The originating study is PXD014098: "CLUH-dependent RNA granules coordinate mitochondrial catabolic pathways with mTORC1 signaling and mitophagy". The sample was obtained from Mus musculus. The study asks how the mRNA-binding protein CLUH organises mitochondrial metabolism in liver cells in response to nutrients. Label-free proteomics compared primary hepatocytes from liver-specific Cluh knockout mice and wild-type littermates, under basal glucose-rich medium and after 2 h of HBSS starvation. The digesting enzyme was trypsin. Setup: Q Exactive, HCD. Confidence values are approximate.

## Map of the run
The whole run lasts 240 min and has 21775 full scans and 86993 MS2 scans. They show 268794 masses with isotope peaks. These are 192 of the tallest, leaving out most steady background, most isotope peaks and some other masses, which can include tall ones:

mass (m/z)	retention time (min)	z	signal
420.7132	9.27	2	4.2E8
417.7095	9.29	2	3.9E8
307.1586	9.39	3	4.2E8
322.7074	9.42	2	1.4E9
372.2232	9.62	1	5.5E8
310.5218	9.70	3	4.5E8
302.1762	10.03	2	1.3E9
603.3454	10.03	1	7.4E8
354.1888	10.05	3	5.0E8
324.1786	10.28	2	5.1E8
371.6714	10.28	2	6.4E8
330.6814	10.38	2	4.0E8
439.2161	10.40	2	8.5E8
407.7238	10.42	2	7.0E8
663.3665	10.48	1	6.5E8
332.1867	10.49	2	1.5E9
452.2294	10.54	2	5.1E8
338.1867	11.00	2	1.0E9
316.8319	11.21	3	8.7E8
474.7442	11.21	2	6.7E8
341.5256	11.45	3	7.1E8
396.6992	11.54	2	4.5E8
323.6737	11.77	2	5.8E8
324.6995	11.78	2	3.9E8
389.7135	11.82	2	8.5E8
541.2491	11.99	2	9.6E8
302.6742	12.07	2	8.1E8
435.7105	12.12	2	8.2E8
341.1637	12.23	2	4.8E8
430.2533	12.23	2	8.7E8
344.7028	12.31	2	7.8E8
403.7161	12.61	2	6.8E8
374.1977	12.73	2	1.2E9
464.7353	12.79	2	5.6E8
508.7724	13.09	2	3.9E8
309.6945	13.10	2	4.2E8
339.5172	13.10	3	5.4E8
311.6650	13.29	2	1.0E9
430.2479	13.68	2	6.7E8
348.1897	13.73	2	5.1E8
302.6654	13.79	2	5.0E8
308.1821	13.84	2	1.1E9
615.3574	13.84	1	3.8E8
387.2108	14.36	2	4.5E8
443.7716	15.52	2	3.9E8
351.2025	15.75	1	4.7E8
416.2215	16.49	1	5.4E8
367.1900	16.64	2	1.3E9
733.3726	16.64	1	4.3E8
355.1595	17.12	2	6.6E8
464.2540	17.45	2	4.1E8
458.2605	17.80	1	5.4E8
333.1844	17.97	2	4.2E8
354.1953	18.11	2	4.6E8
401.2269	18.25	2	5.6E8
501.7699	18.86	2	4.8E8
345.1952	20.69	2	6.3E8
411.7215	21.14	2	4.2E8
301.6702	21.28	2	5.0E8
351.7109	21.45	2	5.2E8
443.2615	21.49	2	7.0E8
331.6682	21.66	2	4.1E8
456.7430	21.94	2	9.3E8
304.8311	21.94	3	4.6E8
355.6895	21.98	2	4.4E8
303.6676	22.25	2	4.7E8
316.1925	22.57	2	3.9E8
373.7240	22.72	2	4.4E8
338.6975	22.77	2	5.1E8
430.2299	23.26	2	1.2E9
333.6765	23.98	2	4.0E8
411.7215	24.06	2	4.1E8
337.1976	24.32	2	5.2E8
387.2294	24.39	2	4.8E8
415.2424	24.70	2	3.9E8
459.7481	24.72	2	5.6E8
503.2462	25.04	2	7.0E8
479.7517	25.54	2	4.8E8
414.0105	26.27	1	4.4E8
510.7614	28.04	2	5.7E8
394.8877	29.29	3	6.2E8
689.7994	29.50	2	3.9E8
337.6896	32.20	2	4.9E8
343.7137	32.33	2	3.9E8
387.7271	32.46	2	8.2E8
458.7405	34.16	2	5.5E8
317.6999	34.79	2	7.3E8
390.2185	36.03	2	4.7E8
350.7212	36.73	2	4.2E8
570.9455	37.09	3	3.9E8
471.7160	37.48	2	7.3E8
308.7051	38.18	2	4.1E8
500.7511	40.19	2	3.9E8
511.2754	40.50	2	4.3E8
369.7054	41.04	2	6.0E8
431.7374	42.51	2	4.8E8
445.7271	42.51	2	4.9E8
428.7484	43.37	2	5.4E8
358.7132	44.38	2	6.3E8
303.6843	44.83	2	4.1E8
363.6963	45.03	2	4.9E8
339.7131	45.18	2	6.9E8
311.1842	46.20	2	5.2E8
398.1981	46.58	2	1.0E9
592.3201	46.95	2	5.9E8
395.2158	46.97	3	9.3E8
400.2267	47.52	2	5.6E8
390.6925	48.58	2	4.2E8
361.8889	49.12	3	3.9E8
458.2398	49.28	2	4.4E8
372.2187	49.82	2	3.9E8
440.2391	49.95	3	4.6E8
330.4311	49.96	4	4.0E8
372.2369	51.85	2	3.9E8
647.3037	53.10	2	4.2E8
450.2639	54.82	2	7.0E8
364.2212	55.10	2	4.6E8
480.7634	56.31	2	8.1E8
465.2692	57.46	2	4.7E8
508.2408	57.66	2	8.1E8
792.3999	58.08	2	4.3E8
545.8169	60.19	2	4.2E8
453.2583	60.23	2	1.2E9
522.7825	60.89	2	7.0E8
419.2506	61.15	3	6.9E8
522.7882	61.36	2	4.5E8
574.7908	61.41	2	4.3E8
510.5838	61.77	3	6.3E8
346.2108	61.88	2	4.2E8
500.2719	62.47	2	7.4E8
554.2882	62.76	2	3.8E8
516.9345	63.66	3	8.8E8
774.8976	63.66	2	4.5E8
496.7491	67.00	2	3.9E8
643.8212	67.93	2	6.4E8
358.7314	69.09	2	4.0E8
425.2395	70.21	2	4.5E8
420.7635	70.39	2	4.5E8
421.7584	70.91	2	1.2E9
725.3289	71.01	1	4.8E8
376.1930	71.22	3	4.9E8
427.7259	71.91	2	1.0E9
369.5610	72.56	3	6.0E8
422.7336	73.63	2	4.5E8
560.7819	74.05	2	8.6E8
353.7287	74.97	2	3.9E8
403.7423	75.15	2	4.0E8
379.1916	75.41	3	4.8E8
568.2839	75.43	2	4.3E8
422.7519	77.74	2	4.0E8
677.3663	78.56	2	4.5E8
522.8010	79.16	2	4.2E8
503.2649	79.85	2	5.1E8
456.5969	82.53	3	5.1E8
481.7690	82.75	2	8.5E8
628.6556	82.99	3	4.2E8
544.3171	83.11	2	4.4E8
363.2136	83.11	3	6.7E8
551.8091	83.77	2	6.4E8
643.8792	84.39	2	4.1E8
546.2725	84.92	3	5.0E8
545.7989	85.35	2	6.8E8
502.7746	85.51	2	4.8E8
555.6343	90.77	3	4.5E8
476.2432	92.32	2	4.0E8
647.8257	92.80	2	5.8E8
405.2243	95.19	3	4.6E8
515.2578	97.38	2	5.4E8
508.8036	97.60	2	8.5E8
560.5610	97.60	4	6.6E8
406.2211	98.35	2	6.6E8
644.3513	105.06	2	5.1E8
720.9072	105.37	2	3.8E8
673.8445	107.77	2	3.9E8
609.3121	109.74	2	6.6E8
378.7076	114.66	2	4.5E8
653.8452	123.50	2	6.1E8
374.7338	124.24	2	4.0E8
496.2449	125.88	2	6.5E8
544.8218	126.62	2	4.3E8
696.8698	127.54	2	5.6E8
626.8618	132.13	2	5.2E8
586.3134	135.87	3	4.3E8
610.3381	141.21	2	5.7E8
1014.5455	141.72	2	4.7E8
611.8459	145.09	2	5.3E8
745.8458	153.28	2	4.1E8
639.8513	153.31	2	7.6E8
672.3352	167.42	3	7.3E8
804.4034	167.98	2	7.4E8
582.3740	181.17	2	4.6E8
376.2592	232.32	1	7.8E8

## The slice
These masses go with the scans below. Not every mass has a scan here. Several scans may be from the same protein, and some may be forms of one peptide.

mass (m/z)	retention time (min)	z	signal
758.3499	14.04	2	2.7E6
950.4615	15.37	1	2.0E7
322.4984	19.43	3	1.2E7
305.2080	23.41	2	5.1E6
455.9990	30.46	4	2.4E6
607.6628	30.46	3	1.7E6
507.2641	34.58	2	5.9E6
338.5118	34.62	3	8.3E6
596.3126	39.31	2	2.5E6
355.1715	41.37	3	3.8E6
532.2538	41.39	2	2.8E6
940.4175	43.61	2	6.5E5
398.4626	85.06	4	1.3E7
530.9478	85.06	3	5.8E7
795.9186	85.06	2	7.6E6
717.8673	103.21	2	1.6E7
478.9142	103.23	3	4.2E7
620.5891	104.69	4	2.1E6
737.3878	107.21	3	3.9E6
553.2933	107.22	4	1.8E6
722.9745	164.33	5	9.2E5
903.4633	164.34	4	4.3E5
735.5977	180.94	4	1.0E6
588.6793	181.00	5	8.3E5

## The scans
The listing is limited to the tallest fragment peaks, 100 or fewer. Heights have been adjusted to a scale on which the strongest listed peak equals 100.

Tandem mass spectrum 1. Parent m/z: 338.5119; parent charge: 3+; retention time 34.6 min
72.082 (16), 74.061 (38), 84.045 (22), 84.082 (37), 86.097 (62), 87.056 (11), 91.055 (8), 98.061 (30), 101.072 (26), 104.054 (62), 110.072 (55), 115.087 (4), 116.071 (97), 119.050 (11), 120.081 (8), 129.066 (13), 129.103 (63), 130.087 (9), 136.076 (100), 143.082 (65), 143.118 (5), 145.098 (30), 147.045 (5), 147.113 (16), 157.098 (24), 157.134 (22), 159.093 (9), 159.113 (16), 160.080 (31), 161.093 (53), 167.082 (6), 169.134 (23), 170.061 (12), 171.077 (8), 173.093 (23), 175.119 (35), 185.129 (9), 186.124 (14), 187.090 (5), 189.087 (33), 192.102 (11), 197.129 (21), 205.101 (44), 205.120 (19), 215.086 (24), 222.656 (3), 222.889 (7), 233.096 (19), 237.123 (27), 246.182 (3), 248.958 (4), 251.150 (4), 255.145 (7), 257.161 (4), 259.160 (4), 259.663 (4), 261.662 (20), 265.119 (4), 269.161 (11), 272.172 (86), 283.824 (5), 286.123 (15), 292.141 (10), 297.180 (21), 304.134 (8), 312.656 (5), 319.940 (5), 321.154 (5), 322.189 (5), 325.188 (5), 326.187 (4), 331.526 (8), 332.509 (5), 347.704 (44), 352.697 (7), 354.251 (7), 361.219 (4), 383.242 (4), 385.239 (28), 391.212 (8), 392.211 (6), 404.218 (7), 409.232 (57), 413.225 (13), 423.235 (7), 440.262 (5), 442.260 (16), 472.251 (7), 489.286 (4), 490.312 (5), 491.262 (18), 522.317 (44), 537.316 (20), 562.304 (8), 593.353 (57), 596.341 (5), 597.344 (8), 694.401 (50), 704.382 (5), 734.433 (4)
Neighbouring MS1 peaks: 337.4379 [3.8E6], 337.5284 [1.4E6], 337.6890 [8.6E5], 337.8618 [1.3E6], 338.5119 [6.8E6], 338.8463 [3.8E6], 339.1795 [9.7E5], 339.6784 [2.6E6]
Leading candidate: STMTALHPR
P(correct): 99%
Other candidates: none found
Protein: Epididymis-specific alpha-mannosidase (Man2b2, O54782)
Assignments:
272.172: y2
86.097: L/I immonium
104.054: M immonium
409.232: y3
593.353: y5
110.072: H immonium
161.093: a2
694.401: y6
347.704: y6++
522.317: y4
74.061: T immonium
175.119: y1
189.087: b2
297.180: y5++
261.662: y4++
205.120: y3++
286.123: int. MTA-H2O
413.225: y7++
171.077: b2-H2O
304.134: int. MTA
255.145: y2-NH3
404.218: y7-H2O++
423.235: int. TALH
322.189: int. ALH
332.509: precursor-H2O+++

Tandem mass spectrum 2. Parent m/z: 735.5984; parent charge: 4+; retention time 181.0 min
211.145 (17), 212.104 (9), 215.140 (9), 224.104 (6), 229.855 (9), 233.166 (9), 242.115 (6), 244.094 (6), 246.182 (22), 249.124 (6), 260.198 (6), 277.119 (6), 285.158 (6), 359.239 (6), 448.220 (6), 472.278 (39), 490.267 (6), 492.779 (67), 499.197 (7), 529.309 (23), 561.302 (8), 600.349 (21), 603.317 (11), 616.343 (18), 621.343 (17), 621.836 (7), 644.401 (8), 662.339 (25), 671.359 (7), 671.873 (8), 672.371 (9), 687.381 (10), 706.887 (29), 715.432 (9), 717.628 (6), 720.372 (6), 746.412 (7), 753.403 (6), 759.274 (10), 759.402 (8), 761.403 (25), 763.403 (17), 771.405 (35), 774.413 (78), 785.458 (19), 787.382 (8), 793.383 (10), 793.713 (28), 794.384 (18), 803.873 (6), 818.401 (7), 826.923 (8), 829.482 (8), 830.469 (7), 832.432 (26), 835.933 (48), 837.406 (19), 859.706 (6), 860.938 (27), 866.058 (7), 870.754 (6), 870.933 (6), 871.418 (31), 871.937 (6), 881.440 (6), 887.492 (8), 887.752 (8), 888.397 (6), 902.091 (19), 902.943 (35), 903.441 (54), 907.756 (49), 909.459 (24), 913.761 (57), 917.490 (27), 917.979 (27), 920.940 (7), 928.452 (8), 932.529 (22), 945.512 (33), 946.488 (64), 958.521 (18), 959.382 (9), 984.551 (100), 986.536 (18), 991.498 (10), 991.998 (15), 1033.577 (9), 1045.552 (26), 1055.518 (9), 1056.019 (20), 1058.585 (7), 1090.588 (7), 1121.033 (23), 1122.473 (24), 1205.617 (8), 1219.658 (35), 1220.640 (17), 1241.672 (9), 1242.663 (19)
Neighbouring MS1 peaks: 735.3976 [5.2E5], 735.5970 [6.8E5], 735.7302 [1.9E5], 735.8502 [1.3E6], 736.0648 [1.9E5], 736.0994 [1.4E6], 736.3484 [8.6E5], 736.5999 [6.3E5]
Leading candidate: SIETMHMEYFEEAVNYLRSHPEVK
P(correct): 99%
Other candidates: none found
Protein: Acyl-coenzyme A thioesterase 2, mitochondrial (Acot2, Q9QYR9)
Assignments:
913.761: y22+++
835.933: y14++
472.278: y4
771.405: y13++
706.887: y12++
909.459: y15++
1122.473: b9
1121.033: y18++
246.182: y2
1056.019: y17++ iso1
1242.663: y10
793.383: y19+++
1055.518: y17++
826.923: y14-H2O++
499.197: int. ETMH
621.836: y10++
490.267: int. VNYL
870.754: y21+++
448.220: int. AVNY
285.158: int. AVN

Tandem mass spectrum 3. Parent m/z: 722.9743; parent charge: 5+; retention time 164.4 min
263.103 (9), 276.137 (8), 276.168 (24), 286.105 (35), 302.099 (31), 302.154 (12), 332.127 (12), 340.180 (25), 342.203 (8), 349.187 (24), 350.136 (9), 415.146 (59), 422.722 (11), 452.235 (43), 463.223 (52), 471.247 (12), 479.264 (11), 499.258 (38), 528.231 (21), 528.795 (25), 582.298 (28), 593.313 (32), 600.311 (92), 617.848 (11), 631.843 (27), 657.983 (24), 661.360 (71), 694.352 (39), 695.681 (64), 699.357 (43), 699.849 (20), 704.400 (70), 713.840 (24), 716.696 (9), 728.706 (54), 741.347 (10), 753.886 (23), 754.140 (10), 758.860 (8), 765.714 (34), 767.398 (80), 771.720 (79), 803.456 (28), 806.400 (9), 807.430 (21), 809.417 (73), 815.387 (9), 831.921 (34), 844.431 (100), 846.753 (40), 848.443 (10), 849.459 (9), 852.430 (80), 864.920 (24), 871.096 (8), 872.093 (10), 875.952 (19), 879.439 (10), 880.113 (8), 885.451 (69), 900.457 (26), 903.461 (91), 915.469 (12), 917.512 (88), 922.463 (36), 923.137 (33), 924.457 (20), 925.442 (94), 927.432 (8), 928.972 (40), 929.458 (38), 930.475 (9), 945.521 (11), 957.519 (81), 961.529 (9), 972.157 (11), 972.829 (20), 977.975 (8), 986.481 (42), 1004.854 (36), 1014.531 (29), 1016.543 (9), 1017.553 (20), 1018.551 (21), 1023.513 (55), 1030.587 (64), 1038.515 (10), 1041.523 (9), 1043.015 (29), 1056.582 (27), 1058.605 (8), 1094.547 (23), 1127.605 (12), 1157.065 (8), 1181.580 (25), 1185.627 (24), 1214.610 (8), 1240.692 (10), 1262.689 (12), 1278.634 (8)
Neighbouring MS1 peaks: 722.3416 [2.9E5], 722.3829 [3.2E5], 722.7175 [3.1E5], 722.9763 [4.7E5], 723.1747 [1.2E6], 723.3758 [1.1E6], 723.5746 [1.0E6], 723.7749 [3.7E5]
Leading candidate: RDVQTPFLVELEVLDGHEPDGGQRLAQAVHER
P(correct): 99%
Other candidates: none found
Protein: Acyl-coenzyme A thioesterase 2, mitochondrial (Acot2, Q9QYR9)
Assignments:
844.431: b7
600.311: b5
903.461: precursor++++
957.519: b8
767.398: y14++
852.430: y23+++
771.720: y21+++
809.417: y22+++
661.360: y12++
885.451: y24+++
695.681: y19+++
728.706: y20+++
986.481: y18++
928.972: y17++
499.258: b4
831.921: y15++
923.137: y25+++
593.313: b10++
1043.015: y19++
582.298: b5-H2O
1056.582: b9
900.457: y16++
528.795: b9++
340.180: b6-H2O++
349.187: b6++
657.983: y18+++
1185.627: b10
471.247: int. VELE
479.264: b8++
422.722: b7++
972.157: y26+++
1157.065: y21++
342.203: int. LVE
977.975: y18-NH3++

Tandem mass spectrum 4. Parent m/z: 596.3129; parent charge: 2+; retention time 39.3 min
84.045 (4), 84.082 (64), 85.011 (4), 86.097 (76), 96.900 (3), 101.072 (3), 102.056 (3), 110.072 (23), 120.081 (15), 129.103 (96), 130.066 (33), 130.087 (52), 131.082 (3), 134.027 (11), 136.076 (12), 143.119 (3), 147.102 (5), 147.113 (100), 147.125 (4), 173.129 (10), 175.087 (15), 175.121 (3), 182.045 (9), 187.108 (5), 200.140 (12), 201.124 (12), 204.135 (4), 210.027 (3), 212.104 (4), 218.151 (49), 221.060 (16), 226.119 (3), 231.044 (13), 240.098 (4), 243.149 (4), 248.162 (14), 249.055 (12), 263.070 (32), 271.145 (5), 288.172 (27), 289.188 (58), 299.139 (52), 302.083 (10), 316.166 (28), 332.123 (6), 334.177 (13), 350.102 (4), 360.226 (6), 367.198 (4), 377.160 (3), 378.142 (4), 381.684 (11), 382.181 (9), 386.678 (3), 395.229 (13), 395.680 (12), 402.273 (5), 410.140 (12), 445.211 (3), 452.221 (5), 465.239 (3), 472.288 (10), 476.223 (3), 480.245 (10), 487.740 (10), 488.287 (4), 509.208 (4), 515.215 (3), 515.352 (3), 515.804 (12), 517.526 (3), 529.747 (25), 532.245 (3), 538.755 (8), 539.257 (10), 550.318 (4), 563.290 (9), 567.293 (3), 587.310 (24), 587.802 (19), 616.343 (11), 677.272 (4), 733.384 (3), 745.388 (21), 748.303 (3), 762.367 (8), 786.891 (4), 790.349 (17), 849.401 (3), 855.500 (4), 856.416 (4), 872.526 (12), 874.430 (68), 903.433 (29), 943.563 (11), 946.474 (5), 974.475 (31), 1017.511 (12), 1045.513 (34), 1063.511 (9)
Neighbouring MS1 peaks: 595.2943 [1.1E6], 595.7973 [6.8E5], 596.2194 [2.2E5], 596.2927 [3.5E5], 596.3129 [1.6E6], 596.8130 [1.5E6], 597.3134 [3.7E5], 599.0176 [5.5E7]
Leading candidate: unassigned

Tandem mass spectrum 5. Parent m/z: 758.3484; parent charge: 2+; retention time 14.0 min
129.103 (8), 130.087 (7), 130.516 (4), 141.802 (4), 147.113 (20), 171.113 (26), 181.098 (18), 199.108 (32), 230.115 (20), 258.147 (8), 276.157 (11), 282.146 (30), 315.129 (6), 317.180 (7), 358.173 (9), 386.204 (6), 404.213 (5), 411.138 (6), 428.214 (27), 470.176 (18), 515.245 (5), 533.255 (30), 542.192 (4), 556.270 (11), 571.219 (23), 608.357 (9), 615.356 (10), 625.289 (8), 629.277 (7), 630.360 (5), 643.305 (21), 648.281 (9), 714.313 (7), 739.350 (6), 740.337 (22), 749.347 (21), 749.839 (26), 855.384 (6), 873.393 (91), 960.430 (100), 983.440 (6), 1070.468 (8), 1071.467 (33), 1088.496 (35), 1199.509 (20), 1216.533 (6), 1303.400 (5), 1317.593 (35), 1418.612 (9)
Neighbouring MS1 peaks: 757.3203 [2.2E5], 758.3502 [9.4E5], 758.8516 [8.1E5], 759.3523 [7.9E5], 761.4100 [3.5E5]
Leading candidate: PTTQQSPQDEQEK
P(correct): 99%
Other candidates: none found
Protein: Vacuolar protein sorting-associated protein 35 (Vps35, Q9EQH3)
Assignments:
960.430: y8
873.393: y7
1088.496: y9
1317.593: y11
1071.467: y9-NH3
199.108: b2
533.255: y4
282.146: b3-H2O
428.214: b4
171.113: a2
749.839: precursor-NH3++
643.305: b6
749.347: precursor-H2O++
1199.509: y10-NH3
230.115: int. TQ
147.113: y1
181.098: b2-H2O
276.157: y2
556.270: b5
648.281: y5
358.173: int. TQQ
258.147: y2-H2O
625.289: b6-H2O
129.103: y1-H2O
1070.468: y9-H2O
130.087: y1-NH3
983.440: b9
855.384: y7-H2O
386.204: y3-H2O
1216.533: y10
404.213: y3
515.245: y4-H2O

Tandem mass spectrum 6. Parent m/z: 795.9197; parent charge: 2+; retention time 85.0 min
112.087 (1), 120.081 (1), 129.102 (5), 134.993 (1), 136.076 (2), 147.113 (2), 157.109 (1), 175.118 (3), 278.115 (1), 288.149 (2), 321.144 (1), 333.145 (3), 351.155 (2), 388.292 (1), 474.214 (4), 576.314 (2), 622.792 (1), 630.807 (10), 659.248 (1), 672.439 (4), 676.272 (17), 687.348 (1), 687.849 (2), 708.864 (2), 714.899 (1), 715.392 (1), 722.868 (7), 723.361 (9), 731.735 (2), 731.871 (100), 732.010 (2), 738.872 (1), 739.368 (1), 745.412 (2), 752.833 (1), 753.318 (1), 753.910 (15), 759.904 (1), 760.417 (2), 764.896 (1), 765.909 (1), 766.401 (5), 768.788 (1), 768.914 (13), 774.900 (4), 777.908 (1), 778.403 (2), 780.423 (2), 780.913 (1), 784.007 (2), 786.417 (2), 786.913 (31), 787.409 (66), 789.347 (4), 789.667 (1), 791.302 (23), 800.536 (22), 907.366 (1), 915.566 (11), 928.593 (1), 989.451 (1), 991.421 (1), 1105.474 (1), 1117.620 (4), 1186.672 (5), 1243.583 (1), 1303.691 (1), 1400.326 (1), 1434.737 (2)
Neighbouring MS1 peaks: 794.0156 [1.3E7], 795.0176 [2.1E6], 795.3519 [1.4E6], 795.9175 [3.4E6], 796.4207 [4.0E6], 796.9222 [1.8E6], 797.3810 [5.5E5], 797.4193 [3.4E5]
Leading candidate: RMGESDDSILRLAK
P(correct): 99%
Other candidates: none found
Protein: Small ribosomal subunit protein eS21 (Rps21, Q9CQR2)
Assignments:
787.409: precursor-NH3++
786.913: precursor-H2O++
791.302: b7
800.536: y7
676.272: b6
915.566: y8
630.807: b11++
722.868: b13++
129.102: y1-H2O
474.214: b4
1117.620: y10
147.113: y1
1434.737: y13
708.864: y13-H2O++
687.849: b12++ iso1
288.149: b2
687.348: b12++
1303.691: y12
991.421: b9
112.087: R-NH3 immonium
659.248: b6-NH3
1243.583: b11-NH3

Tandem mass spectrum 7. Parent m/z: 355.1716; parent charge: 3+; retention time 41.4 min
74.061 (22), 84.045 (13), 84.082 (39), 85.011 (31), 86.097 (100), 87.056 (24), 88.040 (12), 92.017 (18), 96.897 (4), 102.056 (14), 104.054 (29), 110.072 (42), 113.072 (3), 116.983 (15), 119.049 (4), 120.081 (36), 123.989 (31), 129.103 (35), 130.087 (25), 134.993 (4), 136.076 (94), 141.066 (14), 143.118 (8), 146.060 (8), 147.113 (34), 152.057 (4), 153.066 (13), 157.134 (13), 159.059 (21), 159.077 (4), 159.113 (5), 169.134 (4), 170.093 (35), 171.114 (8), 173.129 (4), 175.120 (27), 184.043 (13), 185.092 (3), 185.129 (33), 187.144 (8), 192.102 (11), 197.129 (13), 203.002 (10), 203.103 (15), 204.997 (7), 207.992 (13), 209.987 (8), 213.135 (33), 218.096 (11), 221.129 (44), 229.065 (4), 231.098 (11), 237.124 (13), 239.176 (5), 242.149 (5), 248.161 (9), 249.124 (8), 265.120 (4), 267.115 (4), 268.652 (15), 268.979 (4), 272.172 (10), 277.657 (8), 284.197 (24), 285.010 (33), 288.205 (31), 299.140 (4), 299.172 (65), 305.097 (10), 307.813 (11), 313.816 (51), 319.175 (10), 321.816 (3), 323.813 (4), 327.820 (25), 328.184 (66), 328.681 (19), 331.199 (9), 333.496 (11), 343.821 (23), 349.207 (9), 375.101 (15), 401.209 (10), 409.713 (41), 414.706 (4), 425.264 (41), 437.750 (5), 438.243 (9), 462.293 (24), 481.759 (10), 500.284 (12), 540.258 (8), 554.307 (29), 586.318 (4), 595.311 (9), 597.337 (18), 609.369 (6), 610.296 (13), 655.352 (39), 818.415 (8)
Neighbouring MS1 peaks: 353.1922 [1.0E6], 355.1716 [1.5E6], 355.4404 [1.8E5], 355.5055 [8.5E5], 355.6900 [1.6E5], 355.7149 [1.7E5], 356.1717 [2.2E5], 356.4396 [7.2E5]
Leading candidate: NMYTEHLR
P(correct): 99%
Other candidates: none found
Protein: Epididymis-specific alpha-mannosidase (Man2b2, O54782)
Assignments:
86.097: L/I immonium
136.076: Y immonium
328.184: y5++
110.072: H immonium
425.264: y3
409.713: y6++
655.352: y5
213.135: y3++
288.205: y2
554.307: y4
104.054: M immonium
175.120: y1
87.056: a1
74.061: T immonium
268.652: y4-H2O++
102.056: E immonium
84.045: E-H2O immonium
218.096: a2
319.175: y5-H2O++
818.415: y6
277.657: y4++
229.065: b2-NH3

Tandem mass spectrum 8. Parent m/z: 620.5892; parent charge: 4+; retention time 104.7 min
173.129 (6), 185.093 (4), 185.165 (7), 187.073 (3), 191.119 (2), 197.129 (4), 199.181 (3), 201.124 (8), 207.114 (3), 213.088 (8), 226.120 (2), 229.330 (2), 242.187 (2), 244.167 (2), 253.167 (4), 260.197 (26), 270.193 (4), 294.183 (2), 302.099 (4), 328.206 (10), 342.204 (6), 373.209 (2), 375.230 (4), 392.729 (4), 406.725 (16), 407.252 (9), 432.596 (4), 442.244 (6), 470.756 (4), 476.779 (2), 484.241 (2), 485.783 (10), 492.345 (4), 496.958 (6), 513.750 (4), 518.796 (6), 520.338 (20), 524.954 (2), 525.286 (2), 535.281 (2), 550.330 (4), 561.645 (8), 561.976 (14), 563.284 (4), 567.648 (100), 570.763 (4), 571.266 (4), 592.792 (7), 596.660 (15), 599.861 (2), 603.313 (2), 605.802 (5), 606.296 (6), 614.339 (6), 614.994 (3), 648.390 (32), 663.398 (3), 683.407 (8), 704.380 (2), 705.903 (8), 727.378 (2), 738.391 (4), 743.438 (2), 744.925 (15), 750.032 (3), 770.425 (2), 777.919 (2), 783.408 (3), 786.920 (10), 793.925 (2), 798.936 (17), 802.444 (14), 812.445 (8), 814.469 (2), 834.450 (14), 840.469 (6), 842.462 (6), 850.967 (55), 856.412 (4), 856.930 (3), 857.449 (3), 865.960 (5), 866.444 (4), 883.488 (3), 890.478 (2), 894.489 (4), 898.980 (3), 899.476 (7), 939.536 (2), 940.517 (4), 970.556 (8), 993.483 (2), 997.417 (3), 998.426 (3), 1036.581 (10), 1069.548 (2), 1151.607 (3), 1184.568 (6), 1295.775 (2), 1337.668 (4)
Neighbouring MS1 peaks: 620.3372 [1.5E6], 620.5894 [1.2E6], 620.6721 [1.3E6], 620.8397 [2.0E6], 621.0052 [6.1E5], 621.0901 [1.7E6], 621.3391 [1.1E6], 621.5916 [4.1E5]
Leading candidate: LRHLYEAGEDPVLSRPATVDLK
P(correct): 99%
Other candidates: none found
Protein: Epididymis-specific alpha-mannosidase (Man2b2, O54782)
Assignments:
648.390: y12++
260.197: y2
520.338: b4
798.936: y15++
406.725: b6++
834.450: y16++
407.252: b3
683.407: b5
812.445: b6
705.903: y13++
592.792: b10++
442.244: b7++
342.204: b5++
1184.568: b10
270.193: b2
432.596: y12+++
253.167: b2-NH3
738.391: b13-H2O++
302.099: int. GED
470.756: b8++
940.517: b8
375.230: y3
492.345: a4
550.330: y10++
866.444: b7-NH3
898.980: y17++
883.488: b7
535.281: b9++
770.425: y14++
484.241: int. PATVD
1295.775: y12
242.187: y2-H2O
743.438: y7
599.861: y11++
1069.548: b9

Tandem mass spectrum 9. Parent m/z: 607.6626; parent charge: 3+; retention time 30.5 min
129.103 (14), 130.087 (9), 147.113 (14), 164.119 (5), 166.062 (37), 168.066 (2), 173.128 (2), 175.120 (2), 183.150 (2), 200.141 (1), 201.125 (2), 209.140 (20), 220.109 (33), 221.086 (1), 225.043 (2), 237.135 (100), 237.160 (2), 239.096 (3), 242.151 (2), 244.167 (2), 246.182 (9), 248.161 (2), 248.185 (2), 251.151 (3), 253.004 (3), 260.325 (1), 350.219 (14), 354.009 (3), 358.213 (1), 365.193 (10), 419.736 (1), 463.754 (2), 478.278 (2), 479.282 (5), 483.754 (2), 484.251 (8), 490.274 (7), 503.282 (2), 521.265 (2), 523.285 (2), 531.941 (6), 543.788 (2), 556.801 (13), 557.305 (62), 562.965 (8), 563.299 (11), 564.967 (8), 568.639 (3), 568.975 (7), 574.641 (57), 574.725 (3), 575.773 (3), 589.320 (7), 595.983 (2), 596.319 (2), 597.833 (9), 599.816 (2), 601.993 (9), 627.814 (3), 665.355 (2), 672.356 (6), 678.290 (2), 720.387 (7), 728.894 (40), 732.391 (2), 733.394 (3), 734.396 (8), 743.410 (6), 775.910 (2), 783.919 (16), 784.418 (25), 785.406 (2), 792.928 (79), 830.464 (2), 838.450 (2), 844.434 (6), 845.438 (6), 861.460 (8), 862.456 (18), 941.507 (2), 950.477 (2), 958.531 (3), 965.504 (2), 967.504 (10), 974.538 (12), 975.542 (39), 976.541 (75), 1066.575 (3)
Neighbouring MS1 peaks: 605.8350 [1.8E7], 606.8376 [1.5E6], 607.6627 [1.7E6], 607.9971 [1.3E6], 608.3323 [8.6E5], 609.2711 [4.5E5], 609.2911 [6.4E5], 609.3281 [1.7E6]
Leading candidate: VHQLEQEQARRDALK
P(correct): 90%
Other candidates: none found
Protein: BSD domain-containing protein 1 (Bsdc1, Q80Y55)
Assignments:
237.135: b2
792.928: y13++
574.641: y14+++
728.894: y12++
784.418: y13-NH3++
209.140: a2
783.919: y13-H2O++
147.113: y1
129.103: y1-H2O
365.193: b3
601.993: precursor-NH3+++
130.087: y1-NH3
861.460: y14++
720.387: y12-NH3++
672.356: y11++
479.282: y8++
478.278: b4

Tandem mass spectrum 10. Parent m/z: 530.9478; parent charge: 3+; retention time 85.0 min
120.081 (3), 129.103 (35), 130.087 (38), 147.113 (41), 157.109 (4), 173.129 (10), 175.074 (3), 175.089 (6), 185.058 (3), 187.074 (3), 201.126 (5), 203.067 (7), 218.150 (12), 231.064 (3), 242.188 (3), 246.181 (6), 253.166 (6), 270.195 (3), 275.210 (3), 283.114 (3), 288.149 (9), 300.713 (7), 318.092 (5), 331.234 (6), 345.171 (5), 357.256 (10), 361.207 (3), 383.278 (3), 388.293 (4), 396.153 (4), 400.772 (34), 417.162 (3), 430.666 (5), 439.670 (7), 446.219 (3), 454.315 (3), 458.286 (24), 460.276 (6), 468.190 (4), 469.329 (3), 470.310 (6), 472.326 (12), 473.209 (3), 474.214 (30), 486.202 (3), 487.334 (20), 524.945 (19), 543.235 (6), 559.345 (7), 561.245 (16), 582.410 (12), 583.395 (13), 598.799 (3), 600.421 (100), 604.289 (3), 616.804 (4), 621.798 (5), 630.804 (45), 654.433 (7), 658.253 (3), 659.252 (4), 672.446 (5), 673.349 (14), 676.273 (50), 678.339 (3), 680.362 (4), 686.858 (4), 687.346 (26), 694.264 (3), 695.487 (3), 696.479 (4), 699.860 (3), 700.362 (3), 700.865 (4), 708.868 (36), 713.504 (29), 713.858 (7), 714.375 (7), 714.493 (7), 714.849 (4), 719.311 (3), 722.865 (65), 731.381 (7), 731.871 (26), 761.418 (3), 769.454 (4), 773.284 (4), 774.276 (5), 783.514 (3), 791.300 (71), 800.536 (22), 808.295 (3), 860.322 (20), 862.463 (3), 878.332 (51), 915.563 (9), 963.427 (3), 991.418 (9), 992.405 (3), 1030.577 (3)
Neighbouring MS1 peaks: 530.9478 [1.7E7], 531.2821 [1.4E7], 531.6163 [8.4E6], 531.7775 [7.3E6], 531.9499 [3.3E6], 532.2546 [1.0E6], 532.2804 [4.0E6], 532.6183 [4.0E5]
The same neutral mass as scan 6, in a different charge state and at about the same time. The peaks in common include scan 6's b7, b9, b11++, b12++, b13++, y1, y7 and y8.
Leading candidate: RMGESDDSILRLAK
P(correct): 99%
Other candidates: none found
Protein: Small ribosomal subunit protein eS21 (Rps21, Q9CQR2)
Assignments:
600.421: y5
791.300: b7
722.865: b13++
878.332: b8
676.273: b6
630.804: b11++
147.113: y1
130.087: y1-NH3
708.868: y13-H2O++
129.103: y1-H2O
400.772: y7++
474.214: b4
713.504: y6
687.346: b12++
458.286: y8++
800.536: y7
487.334: y4
860.322: b8-H2O
524.945: precursor-H2O+++
561.245: b5
583.395: y5-NH3
218.150: y2
357.256: y6++
991.418: b9
288.149: b2
915.563: y8
439.670: b8++
300.713: y5++
203.067: int. SD
713.858: b13-H2O++
470.310: y4-NH3
331.234: y3
543.235: b5-H2O
621.798: b11-H2O++
774.276: b7-NH3
318.092: int. SDD
430.666: b8-H2O++
345.171: b3
201.126: y2-NH3
659.252: b6-NH3
396.153: b7++
696.479: y6-NH3
773.284: b7-H2O
383.278: int. ILR
963.427: a9
783.514: y7-NH3
454.315: int. LRLA
187.074: int. GE
678.339: b12-H2O++
185.058: int. SD-H2O
469.329: y4-H2O
175.074: int. SD-CO
446.219: a4

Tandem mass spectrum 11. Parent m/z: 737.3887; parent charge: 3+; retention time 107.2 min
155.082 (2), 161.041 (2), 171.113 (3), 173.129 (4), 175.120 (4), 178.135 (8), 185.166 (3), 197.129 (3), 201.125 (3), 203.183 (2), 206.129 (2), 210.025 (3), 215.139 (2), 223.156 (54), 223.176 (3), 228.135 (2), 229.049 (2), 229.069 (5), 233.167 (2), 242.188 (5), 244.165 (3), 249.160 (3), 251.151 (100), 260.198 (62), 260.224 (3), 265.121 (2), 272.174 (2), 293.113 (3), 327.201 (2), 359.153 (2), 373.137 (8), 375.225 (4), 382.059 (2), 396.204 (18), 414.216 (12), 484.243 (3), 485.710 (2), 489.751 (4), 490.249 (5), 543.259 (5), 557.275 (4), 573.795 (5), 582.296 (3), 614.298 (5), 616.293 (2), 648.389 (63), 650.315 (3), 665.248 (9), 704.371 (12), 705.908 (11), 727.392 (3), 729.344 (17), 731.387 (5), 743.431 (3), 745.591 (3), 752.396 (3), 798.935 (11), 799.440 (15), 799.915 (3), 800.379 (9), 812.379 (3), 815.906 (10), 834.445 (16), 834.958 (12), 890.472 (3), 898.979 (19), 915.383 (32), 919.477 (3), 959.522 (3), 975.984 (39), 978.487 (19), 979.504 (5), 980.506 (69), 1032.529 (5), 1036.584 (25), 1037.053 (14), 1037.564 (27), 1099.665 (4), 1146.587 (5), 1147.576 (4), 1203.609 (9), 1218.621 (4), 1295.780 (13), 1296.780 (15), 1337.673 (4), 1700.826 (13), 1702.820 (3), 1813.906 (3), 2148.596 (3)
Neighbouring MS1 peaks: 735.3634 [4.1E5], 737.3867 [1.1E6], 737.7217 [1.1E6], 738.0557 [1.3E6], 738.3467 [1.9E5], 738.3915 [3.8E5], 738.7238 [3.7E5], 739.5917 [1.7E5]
Compared with scan 8, this peptide measures about 269.18 Da lighter. The peaks in common include scan 8's y3, y7, y12, y12++, y13++, y15++, y16++ and y17++. Moved by the same mass: scan 8's b4 to 251.151 (b2 here), b5 to 414.216 (b3 here), b6 to 543.259 (b4 here), b7 to 614.298 (b5 here), b10 to 915.383 (b8 here).
Leading candidate: HLYEAGEDPVLSRPATVDLK
P(correct): 99%
Other candidates: none found
Protein: Epididymis-specific alpha-mannosidase (Man2b2, O54782)
Assignments:
251.151: b2
980.506: y18++
648.389: y12++
260.198: y2
223.156: a2
975.984: b18++
915.383: b8
1037.564: y19++ iso1
898.979: y17++
396.204: b3-H2O
834.445: y16++
1296.780: y12 iso1
799.440: y15++ iso1
1037.053: y19++
1295.780: y12
414.216: b3
705.908: y13++
798.935: y15++
373.137: int. AGED
614.298: b5
242.188: y2-H2O
543.259: b4
1032.529: b19++
731.387: precursor-H2O+++
375.225: y3
173.129: int. LS-CO
1099.665: y10
890.472: y17-NH3++
197.129: int. PV
743.431: y7
293.113: int. YE
201.125: int. LS
484.243: int. PATVD
265.121: int. YE-CO

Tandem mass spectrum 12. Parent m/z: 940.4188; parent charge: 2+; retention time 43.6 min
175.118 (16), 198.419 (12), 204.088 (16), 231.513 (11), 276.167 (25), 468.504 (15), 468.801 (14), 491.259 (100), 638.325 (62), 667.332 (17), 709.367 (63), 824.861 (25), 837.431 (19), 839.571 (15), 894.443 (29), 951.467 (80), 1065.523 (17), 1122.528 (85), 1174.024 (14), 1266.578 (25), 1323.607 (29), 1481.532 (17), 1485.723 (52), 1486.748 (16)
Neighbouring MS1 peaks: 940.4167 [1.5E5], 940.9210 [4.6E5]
Leading candidate: DVGGNNGGSGNGGGAAFSQTR
P(correct): 99%
Other candidates: none found
Protein: Transcription factor Sp1 (Sp1, O89090)
Assignments:
491.259: y4
1122.528: y12
951.467: y10
709.367: y6
638.325: y5
894.443: y9
1323.607: y15
276.167: y2
1266.578: y14
824.861: y19-NH3++
837.431: y8
1065.523: y11
175.118: y1

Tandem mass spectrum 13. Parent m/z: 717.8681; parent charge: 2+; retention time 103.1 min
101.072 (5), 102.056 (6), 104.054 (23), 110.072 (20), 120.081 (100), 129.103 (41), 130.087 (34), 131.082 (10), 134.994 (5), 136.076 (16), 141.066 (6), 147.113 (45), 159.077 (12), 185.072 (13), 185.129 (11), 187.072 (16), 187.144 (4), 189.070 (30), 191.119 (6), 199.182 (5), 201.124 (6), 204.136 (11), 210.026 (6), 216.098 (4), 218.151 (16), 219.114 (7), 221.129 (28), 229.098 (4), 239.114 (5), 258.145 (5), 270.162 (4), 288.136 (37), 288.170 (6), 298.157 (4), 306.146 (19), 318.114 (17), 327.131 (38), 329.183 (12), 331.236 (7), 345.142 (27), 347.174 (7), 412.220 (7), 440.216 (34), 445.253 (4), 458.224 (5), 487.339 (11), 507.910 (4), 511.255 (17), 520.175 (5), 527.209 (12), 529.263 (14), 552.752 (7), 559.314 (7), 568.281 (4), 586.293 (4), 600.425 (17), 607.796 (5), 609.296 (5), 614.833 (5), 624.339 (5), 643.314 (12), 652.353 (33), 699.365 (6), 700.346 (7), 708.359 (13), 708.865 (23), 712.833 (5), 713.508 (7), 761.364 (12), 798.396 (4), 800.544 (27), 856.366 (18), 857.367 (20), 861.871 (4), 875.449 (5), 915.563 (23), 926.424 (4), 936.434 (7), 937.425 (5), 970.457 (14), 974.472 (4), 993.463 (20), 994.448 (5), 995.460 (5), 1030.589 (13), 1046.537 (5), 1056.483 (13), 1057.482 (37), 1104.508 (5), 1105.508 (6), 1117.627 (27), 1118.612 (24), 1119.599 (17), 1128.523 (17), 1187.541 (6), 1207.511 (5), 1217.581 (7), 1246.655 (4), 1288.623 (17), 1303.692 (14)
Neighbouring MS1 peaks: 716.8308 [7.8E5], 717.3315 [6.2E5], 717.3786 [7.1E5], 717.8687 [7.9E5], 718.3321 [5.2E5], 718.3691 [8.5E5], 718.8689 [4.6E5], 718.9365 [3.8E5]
Relative to scan 10, this peptide measures about 156.10 Da lighter. Recurring here: that scan's y1, y2, y3, y4, y5, y6, y7 and y8. Moved by the same mass, divided by the ion's charge: that scan's b3 to 189.070 (b2 here), b4 to 318.114 (b3 here), b6 to 520.175 (b5 here), b11++ to 552.752 (b10++ here), b12++ to 609.296 (b11++ here).
Leading candidate: MGESDDSILRLAK
P(correct): 99%
Other candidates: none found
Protein: Small ribosomal subunit protein eS21 (Rps21, Q9CQR2)
Assignments:
147.113: y1
129.103: y1-H2O
130.087: y1-NH3
652.353: y12++
189.070: b2
1117.627: y10
800.544: y7
104.054: M immonium
915.563: y8
708.865: precursor-H2O++
1288.623: b12
318.114: b3
600.425: y5
218.151: y2
1303.692: y12
1030.589: y9
487.339: y4
559.314: y10++
713.508: y6
552.752: b10++
331.236: y3
1217.581: b11
102.056: E immonium
1105.508: b10 iso1
201.124: y2-NH3
1104.508: b10
609.296: b11++
520.175: b5
614.833: y11-H2O++
1246.655: y11

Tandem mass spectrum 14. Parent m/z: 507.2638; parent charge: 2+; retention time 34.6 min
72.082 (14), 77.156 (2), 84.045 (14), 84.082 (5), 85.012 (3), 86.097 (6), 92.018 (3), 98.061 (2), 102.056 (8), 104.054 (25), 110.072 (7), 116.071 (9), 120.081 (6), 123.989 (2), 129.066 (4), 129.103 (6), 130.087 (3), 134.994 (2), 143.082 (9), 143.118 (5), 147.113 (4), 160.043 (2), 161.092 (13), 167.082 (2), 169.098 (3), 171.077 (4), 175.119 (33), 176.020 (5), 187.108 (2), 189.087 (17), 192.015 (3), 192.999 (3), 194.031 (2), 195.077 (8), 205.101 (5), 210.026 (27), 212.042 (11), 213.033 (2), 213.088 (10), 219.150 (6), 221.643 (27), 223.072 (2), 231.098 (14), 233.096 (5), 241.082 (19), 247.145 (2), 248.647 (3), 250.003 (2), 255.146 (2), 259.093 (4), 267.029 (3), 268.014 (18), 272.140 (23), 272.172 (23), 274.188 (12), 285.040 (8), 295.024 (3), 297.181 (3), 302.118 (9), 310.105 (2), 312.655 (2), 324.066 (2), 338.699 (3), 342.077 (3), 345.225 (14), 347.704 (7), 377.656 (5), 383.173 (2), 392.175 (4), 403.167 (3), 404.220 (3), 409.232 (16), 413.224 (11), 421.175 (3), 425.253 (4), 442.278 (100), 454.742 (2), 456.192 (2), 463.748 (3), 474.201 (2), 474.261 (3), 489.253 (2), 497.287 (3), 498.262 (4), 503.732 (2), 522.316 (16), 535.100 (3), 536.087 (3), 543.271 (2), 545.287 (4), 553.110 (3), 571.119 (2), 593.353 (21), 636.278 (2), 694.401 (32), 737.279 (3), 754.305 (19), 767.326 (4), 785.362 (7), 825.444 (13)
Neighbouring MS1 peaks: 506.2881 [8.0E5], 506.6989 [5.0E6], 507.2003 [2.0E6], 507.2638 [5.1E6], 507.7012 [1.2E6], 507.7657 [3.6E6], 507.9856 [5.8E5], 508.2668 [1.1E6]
The same neutral mass as scan 1, in a different charge state and at about the same time. Shared peaks include scan 1's y2, y3, y4, y5, y5++, y6, y6++ and y7++.
Leading candidate: STMTALHPR
P(correct): 99%
Other candidates: none found
Protein: Epididymis-specific alpha-mannosidase (Man2b2, O54782)
Assignments:
175.119: y1
694.401: y6
104.054: M immonium
272.172: y2
593.353: y5
189.087: b2
522.316: y4
409.232: y3
161.092: a2
825.444: y7
413.224: y7++
302.118: b3-H2O
110.072: H immonium
347.704: y6++
86.097: L/I immonium
498.262: precursor-H2O++
171.077: b2-H2O
404.220: y7-H2O++
463.748: y8++
403.167: b4-H2O
297.181: y5++
421.175: b4
338.699: y6-H2O++
474.201: b5-H2O
255.146: y2-NH3
454.742: y8-H2O++

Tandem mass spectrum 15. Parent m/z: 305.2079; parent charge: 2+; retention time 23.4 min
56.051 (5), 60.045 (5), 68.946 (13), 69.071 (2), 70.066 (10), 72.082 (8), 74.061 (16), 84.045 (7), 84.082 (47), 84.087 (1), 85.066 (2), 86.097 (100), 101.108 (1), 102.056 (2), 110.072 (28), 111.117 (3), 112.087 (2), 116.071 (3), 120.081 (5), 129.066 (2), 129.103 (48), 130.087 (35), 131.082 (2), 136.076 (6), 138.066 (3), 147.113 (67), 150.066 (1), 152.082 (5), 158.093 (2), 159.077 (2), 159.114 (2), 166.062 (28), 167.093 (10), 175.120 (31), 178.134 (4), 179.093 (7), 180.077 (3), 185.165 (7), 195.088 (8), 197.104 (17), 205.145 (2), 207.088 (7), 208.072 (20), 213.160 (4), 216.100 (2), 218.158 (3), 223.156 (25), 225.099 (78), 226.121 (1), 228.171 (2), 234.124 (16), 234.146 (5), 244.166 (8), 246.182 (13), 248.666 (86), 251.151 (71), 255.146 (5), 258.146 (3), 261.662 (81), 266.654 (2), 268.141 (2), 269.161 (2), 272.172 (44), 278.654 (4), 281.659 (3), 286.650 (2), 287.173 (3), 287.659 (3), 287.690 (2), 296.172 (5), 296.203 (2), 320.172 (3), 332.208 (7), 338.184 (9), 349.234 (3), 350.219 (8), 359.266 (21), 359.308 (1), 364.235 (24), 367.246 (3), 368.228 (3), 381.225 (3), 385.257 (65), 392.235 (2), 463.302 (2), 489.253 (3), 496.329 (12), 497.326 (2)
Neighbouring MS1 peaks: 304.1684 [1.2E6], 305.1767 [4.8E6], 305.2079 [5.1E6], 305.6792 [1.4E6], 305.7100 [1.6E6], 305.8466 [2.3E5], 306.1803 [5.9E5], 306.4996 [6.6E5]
Leading candidate: none found

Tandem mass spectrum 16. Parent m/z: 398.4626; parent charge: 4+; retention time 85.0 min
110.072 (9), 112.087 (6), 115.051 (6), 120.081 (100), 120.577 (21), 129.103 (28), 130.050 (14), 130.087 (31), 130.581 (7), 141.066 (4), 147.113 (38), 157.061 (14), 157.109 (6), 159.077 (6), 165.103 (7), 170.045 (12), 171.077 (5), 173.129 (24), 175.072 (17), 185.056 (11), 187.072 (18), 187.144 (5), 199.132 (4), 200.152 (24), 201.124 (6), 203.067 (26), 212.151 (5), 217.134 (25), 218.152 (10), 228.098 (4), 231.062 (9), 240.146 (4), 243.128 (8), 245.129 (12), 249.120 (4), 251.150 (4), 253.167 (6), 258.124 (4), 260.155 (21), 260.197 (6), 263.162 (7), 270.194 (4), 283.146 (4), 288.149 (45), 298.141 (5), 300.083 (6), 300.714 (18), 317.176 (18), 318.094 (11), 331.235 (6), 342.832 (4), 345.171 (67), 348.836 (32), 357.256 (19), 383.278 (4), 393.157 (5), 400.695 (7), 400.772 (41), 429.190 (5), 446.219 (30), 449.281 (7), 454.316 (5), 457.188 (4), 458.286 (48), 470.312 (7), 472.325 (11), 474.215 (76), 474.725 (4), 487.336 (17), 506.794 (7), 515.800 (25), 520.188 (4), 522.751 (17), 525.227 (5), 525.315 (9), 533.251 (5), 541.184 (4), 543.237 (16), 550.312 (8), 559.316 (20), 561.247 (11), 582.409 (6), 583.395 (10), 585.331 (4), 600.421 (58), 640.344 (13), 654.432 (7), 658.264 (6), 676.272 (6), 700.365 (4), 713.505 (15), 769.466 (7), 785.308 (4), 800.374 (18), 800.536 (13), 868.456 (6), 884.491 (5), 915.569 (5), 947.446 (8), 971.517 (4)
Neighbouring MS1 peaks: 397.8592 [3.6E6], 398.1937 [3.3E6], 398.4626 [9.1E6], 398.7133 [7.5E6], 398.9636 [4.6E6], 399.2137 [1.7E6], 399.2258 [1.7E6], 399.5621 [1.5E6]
Same neutral mass as scan 10, in a different charge state and at about the same time. Shared peaks include scan 10's y5, y5++, y6, y6++, y7, y7++, y8 and y8++.
Leading candidate: RMGESDDSILRLAK
P(correct): 99%
Other candidates: none found
Protein: Small ribosomal subunit protein eS21 (Rps21, Q9CQR2)
Assignments:
474.215: b4
345.171: b3
600.421: y5
458.286: y8++
288.149: b2
400.772: y7++
147.113: y1
130.087: y1-NH3
446.219: a4
129.103: y1-H2O
203.067: int. SD
515.800: y9++
260.155: a2
559.316: y10++
357.256: y6++
300.714: y5++
317.176: a3
187.072: int. GE
487.336: y4
175.072: int. SD-CO
543.237: b5-H2O
713.505: y6
800.536: y7
561.247: b5
318.094: int. SDD
185.056: int. SD-H2O
583.395: y5-NH3
218.152: y2
231.062: int. DD
550.312: y10-H2O++
506.794: y9-H2O++
470.312: y4-NH3
449.281: y8-H2O++
658.264: b6-H2O
676.272: b6
331.235: y3
300.083: int. SDD-H2O
112.087: R-NH3 immonium
159.077: int. GE-CO
201.124: y2-NH3
533.251: a5
454.316: int. LRLA
915.569: y8
383.278: int. ILR
270.194: int. LR
457.188: b4-NH3

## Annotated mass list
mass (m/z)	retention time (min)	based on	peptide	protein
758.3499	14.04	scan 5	PTTQQSPQDEQEK	Vps35
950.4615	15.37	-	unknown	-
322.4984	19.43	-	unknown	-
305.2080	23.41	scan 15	unknown	-
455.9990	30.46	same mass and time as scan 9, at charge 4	VHQLEQEQARRDALK	Bsdc1
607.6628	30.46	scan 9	VHQLEQEQARRDALK	Bsdc1
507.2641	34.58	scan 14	STMTALHPR	Man2b2
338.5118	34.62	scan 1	STMTALHPR	Man2b2
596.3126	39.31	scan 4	unknown	-
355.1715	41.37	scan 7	NMYTEHLR	Man2b2
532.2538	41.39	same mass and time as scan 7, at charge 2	NMYTEHLR	Man2b2
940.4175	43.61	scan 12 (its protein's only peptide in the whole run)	DVGGNNGGSGNGGGAAFSQTR	Sp1 (rests on one peptide)
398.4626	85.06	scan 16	RMGESDDSILRLAK	Rps21
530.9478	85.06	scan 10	RMGESDDSILRLAK	Rps21
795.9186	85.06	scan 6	RMGESDDSILRLAK	Rps21
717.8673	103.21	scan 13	MGESDDSILRLAK	Rps21
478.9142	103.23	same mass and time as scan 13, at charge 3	MGESDDSILRLAK	Rps21
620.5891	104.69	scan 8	LRHLYEAGEDPVLSRPATVDLK	Man2b2
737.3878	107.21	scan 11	HLYEAGEDPVLSRPATVDLK	Man2b2
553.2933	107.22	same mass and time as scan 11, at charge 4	HLYEAGEDPVLSRPATVDLK	Man2b2
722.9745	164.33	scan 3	RDVQTPFLVELEVLDGHEPDGGQRLAQAVHER	Acot2
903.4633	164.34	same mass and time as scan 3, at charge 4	RDVQTPFLVELEVLDGHEPDGGQRLAQAVHER	Acot2
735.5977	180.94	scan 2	SIETMHMEYFEEAVNYLRSHPEVK	Acot2
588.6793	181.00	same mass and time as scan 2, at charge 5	SIETMHMEYFEEAVNYLRSHPEVK	Acot2

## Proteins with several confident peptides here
- Scans 1, 7, 8, 11 and 14: 4 peptides of Epididymis-specific alpha-mannosidase (Man2b2, O54782). These scans cover residues 433-440, 839-847 and 927-948 of its 1018 residues.
- Scans 2 and 3: 2 peptides of Acyl-coenzyme A thioesterase 2, mitochondrial (Acot2, Q9QYR9). These scans cover residues 137-168 and 240-263 of its 453 residues.
- Scans 6, 10, 13 and 16: 2 peptides of Small ribosomal subunit protein eS21 (Rps21, Q9CQR2). These scans cover residues 61-74 of its 83 residues.